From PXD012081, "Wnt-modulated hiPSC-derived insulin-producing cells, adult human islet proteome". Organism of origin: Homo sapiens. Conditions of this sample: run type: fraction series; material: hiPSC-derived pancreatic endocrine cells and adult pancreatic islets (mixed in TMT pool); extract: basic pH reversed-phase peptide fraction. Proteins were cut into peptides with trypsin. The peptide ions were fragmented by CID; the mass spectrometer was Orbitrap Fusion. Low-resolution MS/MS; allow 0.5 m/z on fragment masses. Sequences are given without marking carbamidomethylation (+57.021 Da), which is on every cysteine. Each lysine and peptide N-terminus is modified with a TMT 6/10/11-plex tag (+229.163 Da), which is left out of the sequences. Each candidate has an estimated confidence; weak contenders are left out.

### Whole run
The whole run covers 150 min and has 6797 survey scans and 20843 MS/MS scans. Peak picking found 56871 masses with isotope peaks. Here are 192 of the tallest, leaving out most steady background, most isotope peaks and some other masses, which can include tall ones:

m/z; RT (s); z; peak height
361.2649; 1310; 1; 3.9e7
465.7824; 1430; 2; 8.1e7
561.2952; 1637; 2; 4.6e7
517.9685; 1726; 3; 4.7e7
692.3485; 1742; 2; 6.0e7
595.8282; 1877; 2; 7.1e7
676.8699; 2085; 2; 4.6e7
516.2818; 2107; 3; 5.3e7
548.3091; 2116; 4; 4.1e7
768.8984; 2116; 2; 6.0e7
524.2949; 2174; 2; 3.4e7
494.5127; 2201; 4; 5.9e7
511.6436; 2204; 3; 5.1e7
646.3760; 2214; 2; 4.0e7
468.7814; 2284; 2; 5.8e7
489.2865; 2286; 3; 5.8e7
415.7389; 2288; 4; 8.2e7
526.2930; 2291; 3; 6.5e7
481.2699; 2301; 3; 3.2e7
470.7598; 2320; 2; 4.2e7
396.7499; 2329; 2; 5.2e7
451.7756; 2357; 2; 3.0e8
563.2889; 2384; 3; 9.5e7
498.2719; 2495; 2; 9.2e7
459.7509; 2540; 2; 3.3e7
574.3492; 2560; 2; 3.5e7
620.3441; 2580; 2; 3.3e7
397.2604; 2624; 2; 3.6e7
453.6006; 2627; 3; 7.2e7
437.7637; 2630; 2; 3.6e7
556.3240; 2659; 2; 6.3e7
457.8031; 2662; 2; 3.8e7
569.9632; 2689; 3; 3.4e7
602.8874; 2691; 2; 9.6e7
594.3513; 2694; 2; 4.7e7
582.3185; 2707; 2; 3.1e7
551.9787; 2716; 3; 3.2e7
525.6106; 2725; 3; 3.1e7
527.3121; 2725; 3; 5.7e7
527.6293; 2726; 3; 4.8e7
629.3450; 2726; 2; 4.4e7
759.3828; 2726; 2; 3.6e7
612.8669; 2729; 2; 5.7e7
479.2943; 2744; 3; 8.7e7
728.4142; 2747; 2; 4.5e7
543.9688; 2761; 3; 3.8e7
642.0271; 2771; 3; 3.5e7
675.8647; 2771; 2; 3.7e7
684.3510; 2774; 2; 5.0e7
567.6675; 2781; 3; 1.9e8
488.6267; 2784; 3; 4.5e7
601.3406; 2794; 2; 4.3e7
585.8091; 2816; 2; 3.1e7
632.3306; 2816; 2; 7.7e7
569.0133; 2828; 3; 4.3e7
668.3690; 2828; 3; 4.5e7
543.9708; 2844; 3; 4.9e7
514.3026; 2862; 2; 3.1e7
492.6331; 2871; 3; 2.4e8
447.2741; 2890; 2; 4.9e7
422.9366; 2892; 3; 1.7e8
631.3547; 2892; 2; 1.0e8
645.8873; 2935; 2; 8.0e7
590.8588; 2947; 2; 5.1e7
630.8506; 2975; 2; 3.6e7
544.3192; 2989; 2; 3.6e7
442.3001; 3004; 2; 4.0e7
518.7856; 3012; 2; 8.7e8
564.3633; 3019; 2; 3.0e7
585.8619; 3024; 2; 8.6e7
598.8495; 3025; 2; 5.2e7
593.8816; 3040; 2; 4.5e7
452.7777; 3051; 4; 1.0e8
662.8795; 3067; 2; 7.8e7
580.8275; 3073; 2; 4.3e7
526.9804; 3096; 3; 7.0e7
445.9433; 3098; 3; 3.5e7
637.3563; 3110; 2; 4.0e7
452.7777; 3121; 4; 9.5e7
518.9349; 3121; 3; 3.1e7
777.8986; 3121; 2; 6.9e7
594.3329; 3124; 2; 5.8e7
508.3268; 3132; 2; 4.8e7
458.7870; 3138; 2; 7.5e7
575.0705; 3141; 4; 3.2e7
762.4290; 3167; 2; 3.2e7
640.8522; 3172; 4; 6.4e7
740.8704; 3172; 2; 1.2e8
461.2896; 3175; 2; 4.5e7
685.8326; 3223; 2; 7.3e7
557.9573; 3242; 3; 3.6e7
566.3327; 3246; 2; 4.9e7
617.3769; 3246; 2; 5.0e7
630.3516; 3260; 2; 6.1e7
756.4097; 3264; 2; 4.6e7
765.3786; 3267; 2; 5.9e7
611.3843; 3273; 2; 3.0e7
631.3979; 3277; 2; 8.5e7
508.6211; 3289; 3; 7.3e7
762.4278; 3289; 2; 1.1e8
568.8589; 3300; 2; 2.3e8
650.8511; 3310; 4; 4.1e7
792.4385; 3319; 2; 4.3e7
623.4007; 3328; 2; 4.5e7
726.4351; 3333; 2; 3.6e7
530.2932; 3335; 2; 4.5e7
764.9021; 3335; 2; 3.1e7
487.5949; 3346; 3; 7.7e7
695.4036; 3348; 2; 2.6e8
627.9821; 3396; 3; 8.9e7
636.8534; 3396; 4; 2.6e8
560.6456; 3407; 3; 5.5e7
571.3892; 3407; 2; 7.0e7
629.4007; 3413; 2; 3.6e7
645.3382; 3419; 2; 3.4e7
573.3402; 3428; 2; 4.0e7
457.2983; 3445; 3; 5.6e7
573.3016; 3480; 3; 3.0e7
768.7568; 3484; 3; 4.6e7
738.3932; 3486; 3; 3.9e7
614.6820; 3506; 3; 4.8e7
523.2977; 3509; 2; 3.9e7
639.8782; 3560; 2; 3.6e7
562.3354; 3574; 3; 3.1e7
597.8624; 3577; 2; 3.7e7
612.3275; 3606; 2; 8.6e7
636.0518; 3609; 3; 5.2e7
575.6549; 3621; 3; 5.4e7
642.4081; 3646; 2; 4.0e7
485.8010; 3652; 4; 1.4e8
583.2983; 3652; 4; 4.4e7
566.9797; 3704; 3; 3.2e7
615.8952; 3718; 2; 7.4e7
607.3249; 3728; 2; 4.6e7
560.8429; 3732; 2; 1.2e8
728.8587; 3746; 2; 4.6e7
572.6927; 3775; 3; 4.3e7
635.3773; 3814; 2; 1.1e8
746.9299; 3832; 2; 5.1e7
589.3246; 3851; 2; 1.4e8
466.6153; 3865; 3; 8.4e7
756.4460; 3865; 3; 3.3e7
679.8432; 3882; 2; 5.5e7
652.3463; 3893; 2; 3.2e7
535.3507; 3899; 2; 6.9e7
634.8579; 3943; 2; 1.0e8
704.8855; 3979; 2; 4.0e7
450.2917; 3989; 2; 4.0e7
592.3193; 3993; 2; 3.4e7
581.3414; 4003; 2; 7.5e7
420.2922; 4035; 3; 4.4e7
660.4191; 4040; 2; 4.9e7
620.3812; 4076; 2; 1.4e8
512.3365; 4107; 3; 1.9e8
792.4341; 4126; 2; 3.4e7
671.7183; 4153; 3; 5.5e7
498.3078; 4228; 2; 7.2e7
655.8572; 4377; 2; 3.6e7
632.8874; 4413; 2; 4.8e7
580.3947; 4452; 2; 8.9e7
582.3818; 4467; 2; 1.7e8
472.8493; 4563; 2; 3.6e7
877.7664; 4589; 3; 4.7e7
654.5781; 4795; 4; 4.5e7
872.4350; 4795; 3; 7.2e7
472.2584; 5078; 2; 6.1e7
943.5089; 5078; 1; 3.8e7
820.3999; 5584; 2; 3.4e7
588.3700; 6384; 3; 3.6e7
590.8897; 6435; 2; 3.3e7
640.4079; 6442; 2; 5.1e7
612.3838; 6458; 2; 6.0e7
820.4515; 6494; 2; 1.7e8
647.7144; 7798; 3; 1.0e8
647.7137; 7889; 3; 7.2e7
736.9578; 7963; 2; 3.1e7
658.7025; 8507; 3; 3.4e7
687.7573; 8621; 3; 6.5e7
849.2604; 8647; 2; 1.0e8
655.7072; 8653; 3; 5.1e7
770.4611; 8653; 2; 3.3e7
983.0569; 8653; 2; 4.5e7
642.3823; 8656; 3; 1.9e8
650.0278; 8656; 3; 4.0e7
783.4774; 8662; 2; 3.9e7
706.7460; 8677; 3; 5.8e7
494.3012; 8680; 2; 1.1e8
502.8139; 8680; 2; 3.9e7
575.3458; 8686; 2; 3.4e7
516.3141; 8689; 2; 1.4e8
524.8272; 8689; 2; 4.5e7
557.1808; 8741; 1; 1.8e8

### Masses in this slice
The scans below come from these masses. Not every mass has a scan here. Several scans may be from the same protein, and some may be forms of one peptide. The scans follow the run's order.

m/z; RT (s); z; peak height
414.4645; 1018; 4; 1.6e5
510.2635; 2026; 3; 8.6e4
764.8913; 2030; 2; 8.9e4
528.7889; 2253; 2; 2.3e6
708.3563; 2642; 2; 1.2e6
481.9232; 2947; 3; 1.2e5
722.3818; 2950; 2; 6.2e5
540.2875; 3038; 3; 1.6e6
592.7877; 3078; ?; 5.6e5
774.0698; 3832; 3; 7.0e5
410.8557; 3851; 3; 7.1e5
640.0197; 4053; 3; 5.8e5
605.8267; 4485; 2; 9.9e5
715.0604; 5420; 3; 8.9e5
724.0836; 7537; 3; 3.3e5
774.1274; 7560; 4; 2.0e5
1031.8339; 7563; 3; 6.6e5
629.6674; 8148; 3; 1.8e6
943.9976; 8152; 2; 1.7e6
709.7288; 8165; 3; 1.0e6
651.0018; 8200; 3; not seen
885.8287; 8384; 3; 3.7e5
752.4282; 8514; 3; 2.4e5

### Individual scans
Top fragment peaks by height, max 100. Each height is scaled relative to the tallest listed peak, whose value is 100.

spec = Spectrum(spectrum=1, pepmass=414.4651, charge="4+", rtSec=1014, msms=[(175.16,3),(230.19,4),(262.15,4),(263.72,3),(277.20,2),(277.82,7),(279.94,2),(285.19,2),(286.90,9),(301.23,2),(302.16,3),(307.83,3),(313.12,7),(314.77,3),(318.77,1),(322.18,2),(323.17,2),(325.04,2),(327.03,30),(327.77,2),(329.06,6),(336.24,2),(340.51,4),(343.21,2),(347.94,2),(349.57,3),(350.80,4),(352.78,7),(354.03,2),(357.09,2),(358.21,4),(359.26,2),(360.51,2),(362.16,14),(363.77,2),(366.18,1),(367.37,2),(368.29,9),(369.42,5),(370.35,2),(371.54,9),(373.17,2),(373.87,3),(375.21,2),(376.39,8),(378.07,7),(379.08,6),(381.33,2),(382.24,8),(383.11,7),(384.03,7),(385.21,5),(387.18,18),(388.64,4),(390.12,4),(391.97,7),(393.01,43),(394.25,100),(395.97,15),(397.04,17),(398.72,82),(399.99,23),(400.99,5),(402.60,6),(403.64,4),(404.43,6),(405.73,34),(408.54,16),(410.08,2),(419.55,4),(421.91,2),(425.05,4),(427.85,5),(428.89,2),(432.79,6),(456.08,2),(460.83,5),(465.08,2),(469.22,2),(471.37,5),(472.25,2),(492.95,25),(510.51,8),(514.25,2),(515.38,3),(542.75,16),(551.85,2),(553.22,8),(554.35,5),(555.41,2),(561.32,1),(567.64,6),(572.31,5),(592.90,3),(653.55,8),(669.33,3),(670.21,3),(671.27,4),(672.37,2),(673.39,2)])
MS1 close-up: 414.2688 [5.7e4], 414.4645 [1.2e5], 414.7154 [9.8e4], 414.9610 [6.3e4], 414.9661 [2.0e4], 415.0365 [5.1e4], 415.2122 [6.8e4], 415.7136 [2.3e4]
Shortlist:
1) QLTVM[Oxidation]HM[Oxidation]PGHSR, confident
Protein: Acyl-coenzyme A thioesterase MBLAC2 (MBLAC2, Q68D91)
Matched peaks:
175.16  y1
262.15  y2
286.90  b3++
358.21  b1
362.16  y9+++
382.24  y3-NH3
471.37  b2
472.25  b2 isotope
492.95  y8++
553.22  y5
572.31  b3

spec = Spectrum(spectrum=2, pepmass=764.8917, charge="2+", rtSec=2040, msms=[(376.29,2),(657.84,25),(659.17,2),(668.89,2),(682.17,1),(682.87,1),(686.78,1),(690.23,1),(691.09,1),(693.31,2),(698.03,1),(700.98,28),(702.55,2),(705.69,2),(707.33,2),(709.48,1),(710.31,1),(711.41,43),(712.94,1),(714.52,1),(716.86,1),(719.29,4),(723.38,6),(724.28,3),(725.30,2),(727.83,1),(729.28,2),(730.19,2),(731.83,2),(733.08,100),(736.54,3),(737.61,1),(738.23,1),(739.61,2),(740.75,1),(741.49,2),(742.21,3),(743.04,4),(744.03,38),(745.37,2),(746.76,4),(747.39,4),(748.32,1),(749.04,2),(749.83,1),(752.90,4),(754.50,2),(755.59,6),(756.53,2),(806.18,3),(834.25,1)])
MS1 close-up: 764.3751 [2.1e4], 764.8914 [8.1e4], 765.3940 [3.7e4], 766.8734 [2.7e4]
Shortlist:
1) GM[Oxidation]GSLDAM[Oxidation]EK, probable
Protein: Inosine-5'-monophosphate dehydrogenase 1 (IMPDH1, P20839)
Matched peaks:
723.38  y4
724.28  y4 isotope

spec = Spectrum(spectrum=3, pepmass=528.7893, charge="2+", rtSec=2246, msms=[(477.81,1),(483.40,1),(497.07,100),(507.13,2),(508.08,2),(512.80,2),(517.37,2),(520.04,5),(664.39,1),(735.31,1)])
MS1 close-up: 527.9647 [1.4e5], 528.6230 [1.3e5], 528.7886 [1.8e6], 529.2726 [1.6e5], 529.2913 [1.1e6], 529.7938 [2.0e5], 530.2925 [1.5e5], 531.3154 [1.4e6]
Shortlist:
1) VSTFAM[Oxidation]R, probable
Protein: Acyl-coenzyme A thioesterase MBLAC2 (MBLAC2, Q68D91)
Matched peaks:
517.37  b3
520.04  precursor-H2O++

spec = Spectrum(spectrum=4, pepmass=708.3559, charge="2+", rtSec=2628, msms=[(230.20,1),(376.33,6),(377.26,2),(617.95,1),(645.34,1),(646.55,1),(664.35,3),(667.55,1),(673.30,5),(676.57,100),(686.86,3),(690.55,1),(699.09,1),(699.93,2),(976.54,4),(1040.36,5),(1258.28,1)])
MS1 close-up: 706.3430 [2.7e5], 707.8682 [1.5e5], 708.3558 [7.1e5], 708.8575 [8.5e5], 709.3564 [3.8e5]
Shortlist:
1) FM[Oxidation]CSGPDK, probable
Protein: Nonsense-mediated mRNA decay factor SMG8 (SMG8, Q8ND04)
Matched peaks:
376.33  y1
1040.36  b7

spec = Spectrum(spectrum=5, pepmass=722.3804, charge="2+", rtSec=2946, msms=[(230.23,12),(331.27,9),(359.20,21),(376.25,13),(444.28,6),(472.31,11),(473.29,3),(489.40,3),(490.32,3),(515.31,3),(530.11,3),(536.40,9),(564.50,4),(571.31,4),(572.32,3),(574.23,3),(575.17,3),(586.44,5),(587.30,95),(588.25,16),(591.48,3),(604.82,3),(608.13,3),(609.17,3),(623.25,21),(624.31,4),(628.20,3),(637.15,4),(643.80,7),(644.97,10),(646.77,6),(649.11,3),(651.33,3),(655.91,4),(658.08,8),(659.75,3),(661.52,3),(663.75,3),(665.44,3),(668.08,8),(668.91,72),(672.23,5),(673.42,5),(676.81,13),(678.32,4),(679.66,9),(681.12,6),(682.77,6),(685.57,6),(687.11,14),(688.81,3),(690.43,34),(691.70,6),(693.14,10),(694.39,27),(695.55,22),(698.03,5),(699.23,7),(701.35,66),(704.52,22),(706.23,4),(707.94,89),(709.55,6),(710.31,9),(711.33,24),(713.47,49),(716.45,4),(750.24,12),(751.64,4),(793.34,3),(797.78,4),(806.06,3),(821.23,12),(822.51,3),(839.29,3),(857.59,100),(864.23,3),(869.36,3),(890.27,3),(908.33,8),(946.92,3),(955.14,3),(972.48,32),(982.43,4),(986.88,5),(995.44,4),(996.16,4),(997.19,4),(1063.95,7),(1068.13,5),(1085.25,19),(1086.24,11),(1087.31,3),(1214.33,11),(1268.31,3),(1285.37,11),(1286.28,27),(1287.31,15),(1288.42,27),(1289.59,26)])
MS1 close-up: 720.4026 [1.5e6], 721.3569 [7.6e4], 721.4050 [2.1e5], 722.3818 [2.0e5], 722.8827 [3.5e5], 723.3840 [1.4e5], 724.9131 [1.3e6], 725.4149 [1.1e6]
Shortlist:
1) EIDYASCK, confident
Protein: Paired amphipathic helix protein Sin3a (SIN3A, Q96ST3) (or a close relative)
Matched peaks:
331.27  a1
359.20  b1
376.25  y1
444.28  a2
472.31  b2
473.29  b2 isotope
536.40  y2
587.30  b3
588.25  b3 isotope
623.25  y3
624.31  y3 isotope
694.39  y4
713.47  precursor-H2O++
750.24  b4
857.59  y5
908.33  b6
972.48  y6

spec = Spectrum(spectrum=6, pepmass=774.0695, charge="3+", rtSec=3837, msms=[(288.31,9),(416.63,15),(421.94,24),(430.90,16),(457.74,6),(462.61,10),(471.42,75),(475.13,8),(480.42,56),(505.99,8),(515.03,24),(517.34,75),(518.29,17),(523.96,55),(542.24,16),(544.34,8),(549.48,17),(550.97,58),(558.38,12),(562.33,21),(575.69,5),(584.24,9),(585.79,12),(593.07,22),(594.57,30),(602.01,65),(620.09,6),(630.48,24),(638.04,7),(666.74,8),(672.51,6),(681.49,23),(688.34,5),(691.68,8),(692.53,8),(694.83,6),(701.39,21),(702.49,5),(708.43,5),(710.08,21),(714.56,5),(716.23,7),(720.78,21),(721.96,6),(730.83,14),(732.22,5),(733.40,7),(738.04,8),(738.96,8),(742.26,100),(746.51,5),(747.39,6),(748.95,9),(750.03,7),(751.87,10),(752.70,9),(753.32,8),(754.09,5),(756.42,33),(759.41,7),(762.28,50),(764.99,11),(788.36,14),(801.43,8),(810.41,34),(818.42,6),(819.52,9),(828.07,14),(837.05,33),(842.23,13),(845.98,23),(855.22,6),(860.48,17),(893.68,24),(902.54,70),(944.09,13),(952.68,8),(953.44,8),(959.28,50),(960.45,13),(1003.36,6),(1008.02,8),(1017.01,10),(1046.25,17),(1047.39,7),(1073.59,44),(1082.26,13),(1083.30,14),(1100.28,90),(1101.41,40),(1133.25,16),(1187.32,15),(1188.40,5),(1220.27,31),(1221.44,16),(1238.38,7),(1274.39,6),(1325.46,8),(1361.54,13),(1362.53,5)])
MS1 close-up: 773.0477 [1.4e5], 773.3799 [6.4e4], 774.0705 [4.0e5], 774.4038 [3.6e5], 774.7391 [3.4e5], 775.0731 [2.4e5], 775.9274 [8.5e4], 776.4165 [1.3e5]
Shortlist:
1) TGSSPNSVSSSPTNSAITQLR, confident
Protein: Zinc finger E-box-binding homeobox 2 (ZEB2, O60315)
Matched peaks:
288.31  y2
475.13  b3
480.42  b8++
517.34  y4
518.29  y4 isotope
550.97  y10++
558.38  b10-H2O++
562.33  b4
594.57  y11++
602.01  b11-H2O++
630.48  y5
638.04  y12++
681.49  y13++
701.39  y6
702.49  y6 isotope
710.08  b13++
730.83  y14++
788.36  y7
801.43  b15-H2O++
810.41  b15++
837.05  b16-H2O++
845.98  b16++
860.48  b7
902.54  y8 or b17++
944.09  b18-H2O++
959.28  b8
960.45  b8 isotope
1003.36  y9
1008.02  b19-H2O++
1017.01  b19++
1046.25  b9
1047.39  b9 isotope
1073.59  b20++
1100.28  y10
1101.41  y10 isotope
1220.27  b11
1221.44  b11 isotope
1361.54  y13
1362.53  y13 isotope

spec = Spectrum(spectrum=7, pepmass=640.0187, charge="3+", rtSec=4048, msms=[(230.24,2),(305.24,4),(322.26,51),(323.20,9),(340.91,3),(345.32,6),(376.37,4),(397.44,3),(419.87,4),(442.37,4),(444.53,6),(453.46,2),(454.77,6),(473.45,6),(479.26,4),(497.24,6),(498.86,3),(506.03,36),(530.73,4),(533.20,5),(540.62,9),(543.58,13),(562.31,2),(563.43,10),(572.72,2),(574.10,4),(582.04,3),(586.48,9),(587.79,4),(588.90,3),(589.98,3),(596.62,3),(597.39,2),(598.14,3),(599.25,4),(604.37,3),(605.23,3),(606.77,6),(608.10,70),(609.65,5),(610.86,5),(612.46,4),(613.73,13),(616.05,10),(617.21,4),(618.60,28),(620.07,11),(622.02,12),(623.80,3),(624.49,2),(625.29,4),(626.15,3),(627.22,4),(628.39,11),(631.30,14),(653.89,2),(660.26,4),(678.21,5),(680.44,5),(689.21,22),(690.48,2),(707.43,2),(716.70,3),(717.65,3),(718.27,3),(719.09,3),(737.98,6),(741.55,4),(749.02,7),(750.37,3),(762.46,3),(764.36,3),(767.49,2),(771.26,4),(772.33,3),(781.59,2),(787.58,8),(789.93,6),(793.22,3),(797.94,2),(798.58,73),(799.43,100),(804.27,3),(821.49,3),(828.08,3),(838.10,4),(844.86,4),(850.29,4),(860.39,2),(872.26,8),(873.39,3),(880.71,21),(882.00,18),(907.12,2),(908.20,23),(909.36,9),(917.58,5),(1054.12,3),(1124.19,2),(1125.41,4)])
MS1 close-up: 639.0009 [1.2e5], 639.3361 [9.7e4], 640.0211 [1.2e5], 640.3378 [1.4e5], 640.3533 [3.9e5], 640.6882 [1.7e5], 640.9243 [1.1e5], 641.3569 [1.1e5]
Shortlist:
1) DVVHLDSEKDFR, confident
Protein: Protein disulfide-isomerase A5 (PDIA5, Q14554)
Matched peaks:
322.26  y2
345.32  b1
506.03  y6++
543.58  b3
620.07  y8++
680.44  b4
799.43  b10++

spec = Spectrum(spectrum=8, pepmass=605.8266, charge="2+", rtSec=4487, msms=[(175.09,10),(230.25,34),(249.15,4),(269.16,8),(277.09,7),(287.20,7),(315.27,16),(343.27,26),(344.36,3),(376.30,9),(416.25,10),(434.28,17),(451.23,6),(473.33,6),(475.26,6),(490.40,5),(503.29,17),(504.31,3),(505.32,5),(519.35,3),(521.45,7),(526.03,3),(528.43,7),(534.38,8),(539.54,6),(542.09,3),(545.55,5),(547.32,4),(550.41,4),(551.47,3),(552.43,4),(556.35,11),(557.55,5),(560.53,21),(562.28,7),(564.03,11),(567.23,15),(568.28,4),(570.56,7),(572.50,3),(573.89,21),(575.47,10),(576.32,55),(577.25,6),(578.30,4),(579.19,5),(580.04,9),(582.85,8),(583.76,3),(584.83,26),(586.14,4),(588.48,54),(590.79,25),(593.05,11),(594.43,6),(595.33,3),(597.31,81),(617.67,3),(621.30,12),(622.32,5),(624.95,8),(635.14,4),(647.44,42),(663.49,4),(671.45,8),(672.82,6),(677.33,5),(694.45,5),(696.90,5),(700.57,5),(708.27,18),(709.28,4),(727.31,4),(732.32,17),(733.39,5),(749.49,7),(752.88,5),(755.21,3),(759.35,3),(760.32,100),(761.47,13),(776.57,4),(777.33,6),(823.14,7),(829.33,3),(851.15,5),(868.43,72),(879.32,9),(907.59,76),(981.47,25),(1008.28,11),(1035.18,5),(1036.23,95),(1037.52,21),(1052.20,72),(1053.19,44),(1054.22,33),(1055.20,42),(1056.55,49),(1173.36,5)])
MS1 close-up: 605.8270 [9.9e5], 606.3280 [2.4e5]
Shortlist:
1) LCSGLFER, confident
Protein: Kinesin-like protein KIF13B (KIF13B, Q9NQT8)
Matched peaks:
175.09  y1
287.20  y2-NH3
315.27  a1
343.27  b1
434.28  y3-NH3
451.23  y3
475.26  a2
503.29  b2
504.31  b2 isotope
547.32  y4-NH3
562.28  a3
597.31  precursor-H2O++
621.30  y5
622.32  y5 isotope
647.44  b4
708.27  y6
709.28  y6 isotope
760.32  b5
761.47  b5 isotope
868.43  y7
907.59  b6

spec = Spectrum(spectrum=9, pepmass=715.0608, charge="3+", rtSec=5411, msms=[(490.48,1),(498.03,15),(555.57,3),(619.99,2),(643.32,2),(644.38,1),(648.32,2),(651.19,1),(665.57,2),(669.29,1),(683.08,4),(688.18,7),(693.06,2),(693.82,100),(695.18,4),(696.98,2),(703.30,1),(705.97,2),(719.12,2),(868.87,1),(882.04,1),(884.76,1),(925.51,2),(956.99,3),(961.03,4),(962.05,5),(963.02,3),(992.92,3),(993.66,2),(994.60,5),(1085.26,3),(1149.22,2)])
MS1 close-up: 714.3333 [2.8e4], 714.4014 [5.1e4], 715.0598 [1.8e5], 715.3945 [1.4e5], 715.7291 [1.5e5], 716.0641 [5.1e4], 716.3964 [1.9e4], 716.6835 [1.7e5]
Shortlist:
1) SM[Oxidation]QDVVEDFKNK, probable
Protein: Keratin, type II cytoskeletal 7 (KRT7, P08729) (or a close relative)
Matched peaks:
498.03  y4++
555.57  y5++
994.60  y4

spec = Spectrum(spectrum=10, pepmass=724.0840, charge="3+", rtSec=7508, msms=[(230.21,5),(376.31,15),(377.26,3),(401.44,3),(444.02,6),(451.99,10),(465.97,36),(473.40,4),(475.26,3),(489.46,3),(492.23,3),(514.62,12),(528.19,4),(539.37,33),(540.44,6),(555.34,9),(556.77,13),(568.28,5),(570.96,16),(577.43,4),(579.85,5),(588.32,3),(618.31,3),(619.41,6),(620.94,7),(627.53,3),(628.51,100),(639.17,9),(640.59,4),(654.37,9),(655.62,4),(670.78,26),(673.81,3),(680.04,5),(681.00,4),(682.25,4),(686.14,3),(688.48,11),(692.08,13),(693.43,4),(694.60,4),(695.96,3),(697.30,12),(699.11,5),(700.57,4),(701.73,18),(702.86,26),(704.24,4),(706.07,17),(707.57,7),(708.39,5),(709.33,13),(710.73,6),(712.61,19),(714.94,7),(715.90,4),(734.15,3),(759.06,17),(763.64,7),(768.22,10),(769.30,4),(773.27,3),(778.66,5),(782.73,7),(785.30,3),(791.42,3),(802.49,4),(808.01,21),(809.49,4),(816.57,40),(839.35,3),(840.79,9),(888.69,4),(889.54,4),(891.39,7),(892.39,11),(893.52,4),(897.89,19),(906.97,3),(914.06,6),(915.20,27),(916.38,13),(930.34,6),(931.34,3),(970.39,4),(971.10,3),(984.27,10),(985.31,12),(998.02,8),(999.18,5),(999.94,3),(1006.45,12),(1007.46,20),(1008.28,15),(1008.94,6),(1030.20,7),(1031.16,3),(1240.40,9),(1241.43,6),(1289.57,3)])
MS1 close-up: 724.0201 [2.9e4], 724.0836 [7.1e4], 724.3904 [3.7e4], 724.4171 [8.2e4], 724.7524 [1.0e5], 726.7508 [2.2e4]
Shortlist:
1) IKTEPLDFNDYK, confident
Protein: Zinc finger E-box-binding homeobox 2 (ZEB2, O60315)
Matched peaks:
376.31  y1
377.26  y1 isotope
465.97  b4++
514.62  b5++
539.37  y2
540.44  y2 isotope
570.96  b6++
620.94  y8++
628.51  b7++
654.37  y3
700.57  b2
759.06  b9++
768.22  y4
769.30  y4 isotope
816.57  b10++
897.89  b11++

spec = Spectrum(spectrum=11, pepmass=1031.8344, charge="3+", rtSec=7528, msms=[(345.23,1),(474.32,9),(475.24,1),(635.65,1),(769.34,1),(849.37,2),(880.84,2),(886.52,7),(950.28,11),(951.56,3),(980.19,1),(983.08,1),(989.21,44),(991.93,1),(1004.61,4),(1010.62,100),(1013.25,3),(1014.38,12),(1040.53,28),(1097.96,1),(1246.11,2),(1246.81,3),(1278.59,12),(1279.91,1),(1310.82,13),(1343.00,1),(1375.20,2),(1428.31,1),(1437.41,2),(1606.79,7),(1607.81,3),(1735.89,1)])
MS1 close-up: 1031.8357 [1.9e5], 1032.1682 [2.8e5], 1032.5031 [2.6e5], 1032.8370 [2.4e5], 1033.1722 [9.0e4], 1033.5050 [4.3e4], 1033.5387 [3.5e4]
Shortlist:
1) YM[Oxidation]M[Oxidation]IVDPAISSSGPAGSYRPYDEGLR, probable
Protein: Lysosomal alpha-glucosidase (GAA, P10253)
Matched peaks:
345.23  y3
474.32  y4
475.24  y4 isotope
849.37  y7
1014.38  b6
1040.53  y20++
1278.59  b9-NH3
1310.82  b22++
1606.79  y15-H2O
1607.81  y15-H2O isotope

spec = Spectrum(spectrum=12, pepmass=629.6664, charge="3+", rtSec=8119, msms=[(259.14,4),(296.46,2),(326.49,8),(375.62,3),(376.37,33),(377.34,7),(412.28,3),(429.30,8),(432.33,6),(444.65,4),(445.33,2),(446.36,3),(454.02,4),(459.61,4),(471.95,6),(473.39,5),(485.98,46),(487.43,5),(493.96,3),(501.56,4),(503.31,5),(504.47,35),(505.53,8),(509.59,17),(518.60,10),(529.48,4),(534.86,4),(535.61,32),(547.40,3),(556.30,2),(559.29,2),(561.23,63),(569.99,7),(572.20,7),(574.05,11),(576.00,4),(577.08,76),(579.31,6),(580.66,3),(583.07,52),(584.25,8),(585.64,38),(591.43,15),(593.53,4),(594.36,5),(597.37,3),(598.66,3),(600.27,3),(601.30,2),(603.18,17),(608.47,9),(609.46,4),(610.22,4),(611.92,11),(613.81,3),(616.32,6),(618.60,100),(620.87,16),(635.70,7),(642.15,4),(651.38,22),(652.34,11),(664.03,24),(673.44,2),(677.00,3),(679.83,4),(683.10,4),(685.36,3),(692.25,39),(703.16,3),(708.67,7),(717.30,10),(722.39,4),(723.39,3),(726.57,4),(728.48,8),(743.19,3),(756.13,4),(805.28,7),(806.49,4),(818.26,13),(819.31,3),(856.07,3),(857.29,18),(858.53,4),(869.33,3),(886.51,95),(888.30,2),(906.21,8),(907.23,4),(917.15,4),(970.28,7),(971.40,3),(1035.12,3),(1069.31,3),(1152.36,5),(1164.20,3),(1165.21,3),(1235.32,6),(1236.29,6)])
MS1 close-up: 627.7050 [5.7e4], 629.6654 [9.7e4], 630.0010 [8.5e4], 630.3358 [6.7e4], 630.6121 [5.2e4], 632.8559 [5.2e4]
Shortlist:
1) DVQIGDIVTVGECRP, confident
Protein: Small ribosomal subunit protein uS17 (RPS11, P62280)
Matched peaks:
485.98  b7++
535.61  b8++
561.23  y4
572.20  b3
577.08  b9-H2O++
585.64  b9++
600.27  y5-H2O
664.03  b11++
685.36  b4
717.30  y6
728.48  b12++
818.26  y7
819.31  y7 isotope
857.29  b6
886.51  b14++

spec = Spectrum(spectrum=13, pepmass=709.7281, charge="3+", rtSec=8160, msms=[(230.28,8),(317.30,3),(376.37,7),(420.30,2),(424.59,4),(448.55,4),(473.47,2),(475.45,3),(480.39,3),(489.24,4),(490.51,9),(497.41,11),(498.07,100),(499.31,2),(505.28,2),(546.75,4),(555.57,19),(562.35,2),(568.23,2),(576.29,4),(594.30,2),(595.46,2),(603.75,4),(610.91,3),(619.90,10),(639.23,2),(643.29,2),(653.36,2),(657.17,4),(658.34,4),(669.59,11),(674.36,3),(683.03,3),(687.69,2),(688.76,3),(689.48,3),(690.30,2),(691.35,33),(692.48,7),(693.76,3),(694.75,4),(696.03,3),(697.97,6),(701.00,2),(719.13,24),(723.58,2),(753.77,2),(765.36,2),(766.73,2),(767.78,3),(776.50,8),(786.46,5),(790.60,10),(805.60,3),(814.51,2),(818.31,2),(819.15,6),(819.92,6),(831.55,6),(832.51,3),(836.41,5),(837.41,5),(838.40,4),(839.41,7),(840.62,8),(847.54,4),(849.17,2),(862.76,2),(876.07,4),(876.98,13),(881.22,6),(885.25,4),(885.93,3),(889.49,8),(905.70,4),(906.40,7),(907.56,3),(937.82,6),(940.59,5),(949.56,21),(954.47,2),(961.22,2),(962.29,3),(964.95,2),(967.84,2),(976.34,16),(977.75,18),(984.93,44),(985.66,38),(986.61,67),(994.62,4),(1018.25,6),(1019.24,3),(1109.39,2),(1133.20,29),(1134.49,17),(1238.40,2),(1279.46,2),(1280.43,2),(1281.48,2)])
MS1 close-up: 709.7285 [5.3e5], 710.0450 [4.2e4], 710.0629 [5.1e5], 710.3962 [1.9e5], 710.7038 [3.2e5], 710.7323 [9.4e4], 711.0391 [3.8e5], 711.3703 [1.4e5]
Relative to scan 9, the neutral mass is about 16.00 Da lighter. The peaks in common include scan 9's y4, y4++ and y5++.
Shortlist:
1) SMQDVVEDFKNK, confident
Protein: Keratin, type II cytoskeletal 7 (KRT7, P08729) (or a close relative)
Matched peaks:
317.30  b1
376.37  y1
490.51  y2
498.07  y4++
555.57  y5++
576.29  b3
619.90  y6++
669.59  y7++
674.36  b4-NH3
691.35  b4
692.48  b4 isotope
719.13  y8++
776.50  y9++
790.60  b5
840.62  y10++
847.54  y3
889.49  b6
977.75  y4-NH3
994.62  y4

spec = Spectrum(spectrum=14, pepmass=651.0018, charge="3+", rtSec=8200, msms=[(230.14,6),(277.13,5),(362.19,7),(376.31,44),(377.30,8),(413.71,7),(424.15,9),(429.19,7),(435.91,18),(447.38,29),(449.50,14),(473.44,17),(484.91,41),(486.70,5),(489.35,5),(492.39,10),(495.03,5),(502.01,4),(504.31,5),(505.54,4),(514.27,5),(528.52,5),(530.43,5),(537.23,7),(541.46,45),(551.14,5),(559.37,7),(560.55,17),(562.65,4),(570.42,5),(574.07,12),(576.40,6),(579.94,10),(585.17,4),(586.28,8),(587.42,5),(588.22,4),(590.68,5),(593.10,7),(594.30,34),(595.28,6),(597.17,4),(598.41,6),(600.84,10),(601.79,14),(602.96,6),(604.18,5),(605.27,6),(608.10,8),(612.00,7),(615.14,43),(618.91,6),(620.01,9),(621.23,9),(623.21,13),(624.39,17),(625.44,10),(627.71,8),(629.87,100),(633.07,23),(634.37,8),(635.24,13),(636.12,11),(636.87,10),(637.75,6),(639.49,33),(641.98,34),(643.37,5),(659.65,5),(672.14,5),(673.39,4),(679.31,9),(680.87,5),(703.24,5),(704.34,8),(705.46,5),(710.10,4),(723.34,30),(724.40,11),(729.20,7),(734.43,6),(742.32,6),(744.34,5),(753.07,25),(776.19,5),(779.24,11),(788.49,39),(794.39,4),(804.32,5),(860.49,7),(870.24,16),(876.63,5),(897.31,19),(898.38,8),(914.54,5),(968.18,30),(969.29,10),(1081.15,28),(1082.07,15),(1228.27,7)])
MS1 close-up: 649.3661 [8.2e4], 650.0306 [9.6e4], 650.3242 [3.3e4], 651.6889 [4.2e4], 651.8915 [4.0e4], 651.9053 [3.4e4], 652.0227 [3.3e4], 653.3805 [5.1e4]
Shortlist:
1) GPDDDPAALFEM[Oxidation]AK, confident
Protein: Sacsin (SACS, Q9NZJ4)
Matched peaks:
376.31  y1
377.30  y1 isotope
435.91  y5++
447.38  y2
449.50  b7++
484.91  b8++
492.39  y6++
541.46  b9++
586.28  a4
594.30  y3
595.28  y3 isotope
612.00  y9++
615.14  b10++
679.31  b11++
723.34  y4
724.40  y4 isotope
729.20  b5
753.07  b12++
779.24  b13-H2O++
788.49  b13++
870.24  y5
897.31  b7
898.38  b7 isotope
968.18  b8
969.29  b8 isotope

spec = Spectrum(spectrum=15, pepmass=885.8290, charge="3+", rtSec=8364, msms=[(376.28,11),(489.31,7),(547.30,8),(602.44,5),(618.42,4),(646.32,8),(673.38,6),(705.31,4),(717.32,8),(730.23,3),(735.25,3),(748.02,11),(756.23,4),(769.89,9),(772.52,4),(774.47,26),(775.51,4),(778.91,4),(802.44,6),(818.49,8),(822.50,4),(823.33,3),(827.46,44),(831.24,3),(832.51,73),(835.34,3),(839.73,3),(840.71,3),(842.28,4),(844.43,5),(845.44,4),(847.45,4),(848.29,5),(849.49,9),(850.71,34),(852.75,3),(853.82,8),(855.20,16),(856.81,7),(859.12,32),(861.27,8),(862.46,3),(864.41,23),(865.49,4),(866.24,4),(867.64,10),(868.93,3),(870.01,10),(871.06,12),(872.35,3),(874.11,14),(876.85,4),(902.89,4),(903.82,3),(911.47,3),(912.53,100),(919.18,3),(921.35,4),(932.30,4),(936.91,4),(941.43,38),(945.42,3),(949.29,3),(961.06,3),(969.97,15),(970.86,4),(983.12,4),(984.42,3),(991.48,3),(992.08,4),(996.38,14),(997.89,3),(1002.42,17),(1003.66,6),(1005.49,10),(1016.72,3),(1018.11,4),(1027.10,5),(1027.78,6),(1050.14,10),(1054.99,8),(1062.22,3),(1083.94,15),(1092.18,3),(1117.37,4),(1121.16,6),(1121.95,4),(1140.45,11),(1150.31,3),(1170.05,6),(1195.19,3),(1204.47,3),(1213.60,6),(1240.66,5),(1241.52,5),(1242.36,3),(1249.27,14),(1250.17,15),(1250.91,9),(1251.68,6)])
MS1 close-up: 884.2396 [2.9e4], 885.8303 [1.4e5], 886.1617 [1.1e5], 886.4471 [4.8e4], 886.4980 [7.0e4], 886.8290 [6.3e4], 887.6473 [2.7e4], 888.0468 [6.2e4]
Shortlist:
1) STEVAN[Deamidated]GYKEDIDTALLK, confident
Protein: Transforming growth factor-beta receptor-associated protein 1 (TGFBRAP1, Q8WUH2)
Matched peaks:
376.28  y1
489.31  y2
547.30  b3
602.44  y3
646.32  b4
673.38  y4
717.32  b5
769.89  b10++
774.47  y5
775.51  y5 isotope
827.46  b11++
832.51  b6
912.53  y12++
941.43  b13++
969.97  y13++
1002.42  y7
1005.49  y14++
1083.94  b16++
1140.45  b17++

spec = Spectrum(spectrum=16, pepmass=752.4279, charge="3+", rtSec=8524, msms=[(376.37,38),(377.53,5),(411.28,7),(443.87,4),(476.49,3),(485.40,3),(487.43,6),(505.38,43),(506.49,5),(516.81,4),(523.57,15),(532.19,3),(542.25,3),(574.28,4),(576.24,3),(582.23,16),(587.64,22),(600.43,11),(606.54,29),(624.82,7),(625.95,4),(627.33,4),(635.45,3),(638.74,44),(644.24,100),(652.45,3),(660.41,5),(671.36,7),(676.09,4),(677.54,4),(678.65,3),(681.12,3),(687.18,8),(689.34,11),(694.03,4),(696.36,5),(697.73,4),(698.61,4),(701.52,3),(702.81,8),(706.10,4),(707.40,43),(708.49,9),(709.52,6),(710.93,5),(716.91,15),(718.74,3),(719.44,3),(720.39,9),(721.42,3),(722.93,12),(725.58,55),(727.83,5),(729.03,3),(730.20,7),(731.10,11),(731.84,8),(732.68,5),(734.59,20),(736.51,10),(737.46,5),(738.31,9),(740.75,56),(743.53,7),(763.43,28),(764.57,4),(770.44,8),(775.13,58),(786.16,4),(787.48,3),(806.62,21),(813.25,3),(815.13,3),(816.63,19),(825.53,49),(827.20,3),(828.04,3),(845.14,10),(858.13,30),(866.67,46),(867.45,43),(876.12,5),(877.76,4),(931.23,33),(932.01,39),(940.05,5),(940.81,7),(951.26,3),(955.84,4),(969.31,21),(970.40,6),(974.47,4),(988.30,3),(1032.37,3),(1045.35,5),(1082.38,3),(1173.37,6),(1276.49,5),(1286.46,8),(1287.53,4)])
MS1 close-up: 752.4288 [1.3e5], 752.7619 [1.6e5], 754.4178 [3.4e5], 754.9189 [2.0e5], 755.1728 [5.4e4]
Shortlist:
1) TVGIYPNAQIYVTTEK, confident
Protein: Alpha-N-acetylgalactosaminide alpha-2,6-sialyltransferase 3 (ST6GALNAC3, Q8NDV1)
Matched peaks:
376.37  y1
377.53  y1 isotope
505.38  y2
506.49  y2 isotope
523.57  b8++
587.64  b9++
600.43  b4
606.54  y3
644.24  b10++
689.34  y4-H2O or y10-H2O++
707.40  y4
708.49  y4 isotope
725.58  b11++
763.43  b5
764.57  b5 isotope
775.13  b12++
806.62  y5
816.63  b13-H2O++
825.53  b13++
974.47  b7

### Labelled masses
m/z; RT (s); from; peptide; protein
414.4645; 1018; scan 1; QLTVM[Oxidation]HM[Oxidation]PGHSR; MBLAC2
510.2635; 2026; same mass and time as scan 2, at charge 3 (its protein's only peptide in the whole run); GM[Oxidation]GSLDAM[Oxidation]EK; IMPDH1 (rests on one peptide)
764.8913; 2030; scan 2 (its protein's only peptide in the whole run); GM[Oxidation]GSLDAM[Oxidation]EK; IMPDH1 (rests on one peptide)
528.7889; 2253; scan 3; VSTFAM[Oxidation]R; MBLAC2
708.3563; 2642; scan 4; FM[Oxidation]CSGPDK; SMG8
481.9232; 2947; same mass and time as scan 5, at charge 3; EIDYASCK; SIN3A (or a close relative)
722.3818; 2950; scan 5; EIDYASCK; SIN3A (or a close relative)
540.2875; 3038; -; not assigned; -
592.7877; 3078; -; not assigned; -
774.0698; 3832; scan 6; TGSSPNSVSSSPTNSAITQLR; ZEB2
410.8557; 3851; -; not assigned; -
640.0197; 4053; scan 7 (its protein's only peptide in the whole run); DVVHLDSEKDFR; PDIA5 (rests on one peptide)
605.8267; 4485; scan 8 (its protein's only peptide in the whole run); LCSGLFER; KIF13B (rests on one peptide)
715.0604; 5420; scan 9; SM[Oxidation]QDVVEDFKNK; KRT7 (or a close relative)
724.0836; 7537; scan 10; IKTEPLDFNDYK; ZEB2
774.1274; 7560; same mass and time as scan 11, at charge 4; YM[Oxidation]M[Oxidation]IVDPAISSSGPAGSYRPYDEGLR; GAA
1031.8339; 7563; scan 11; YM[Oxidation]M[Oxidation]IVDPAISSSGPAGSYRPYDEGLR; GAA
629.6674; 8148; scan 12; DVQIGDIVTVGECRP; RPS11
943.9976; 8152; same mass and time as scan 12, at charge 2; DVQIGDIVTVGECRP; RPS11
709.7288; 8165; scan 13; SMQDVVEDFKNK; KRT7 (or a close relative)
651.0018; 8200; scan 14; GPDDDPAALFEM[Oxidation]AK; SACS
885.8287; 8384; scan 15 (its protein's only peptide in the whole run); STEVAN[Deamidated]GYKEDIDTALLK; TGFBRAP1 (rests on one peptide)
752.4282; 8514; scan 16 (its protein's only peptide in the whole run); TVGIYPNAQIYVTTEK; ST6GALNAC3 (rests on one peptide)

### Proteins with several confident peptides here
- Scans 1 and 3: 2 peptides of Acyl-coenzyme A thioesterase MBLAC2 (MBLAC2, Q68D91). These scans cover residues 161-172 and 257-263 of its 279 residues.
- Scans 6 and 10: 2 peptides of Zinc finger E-box-binding homeobox 2 (ZEB2, O60315). These scans cover residues 350-370 and 390-401 of its 1214 residues.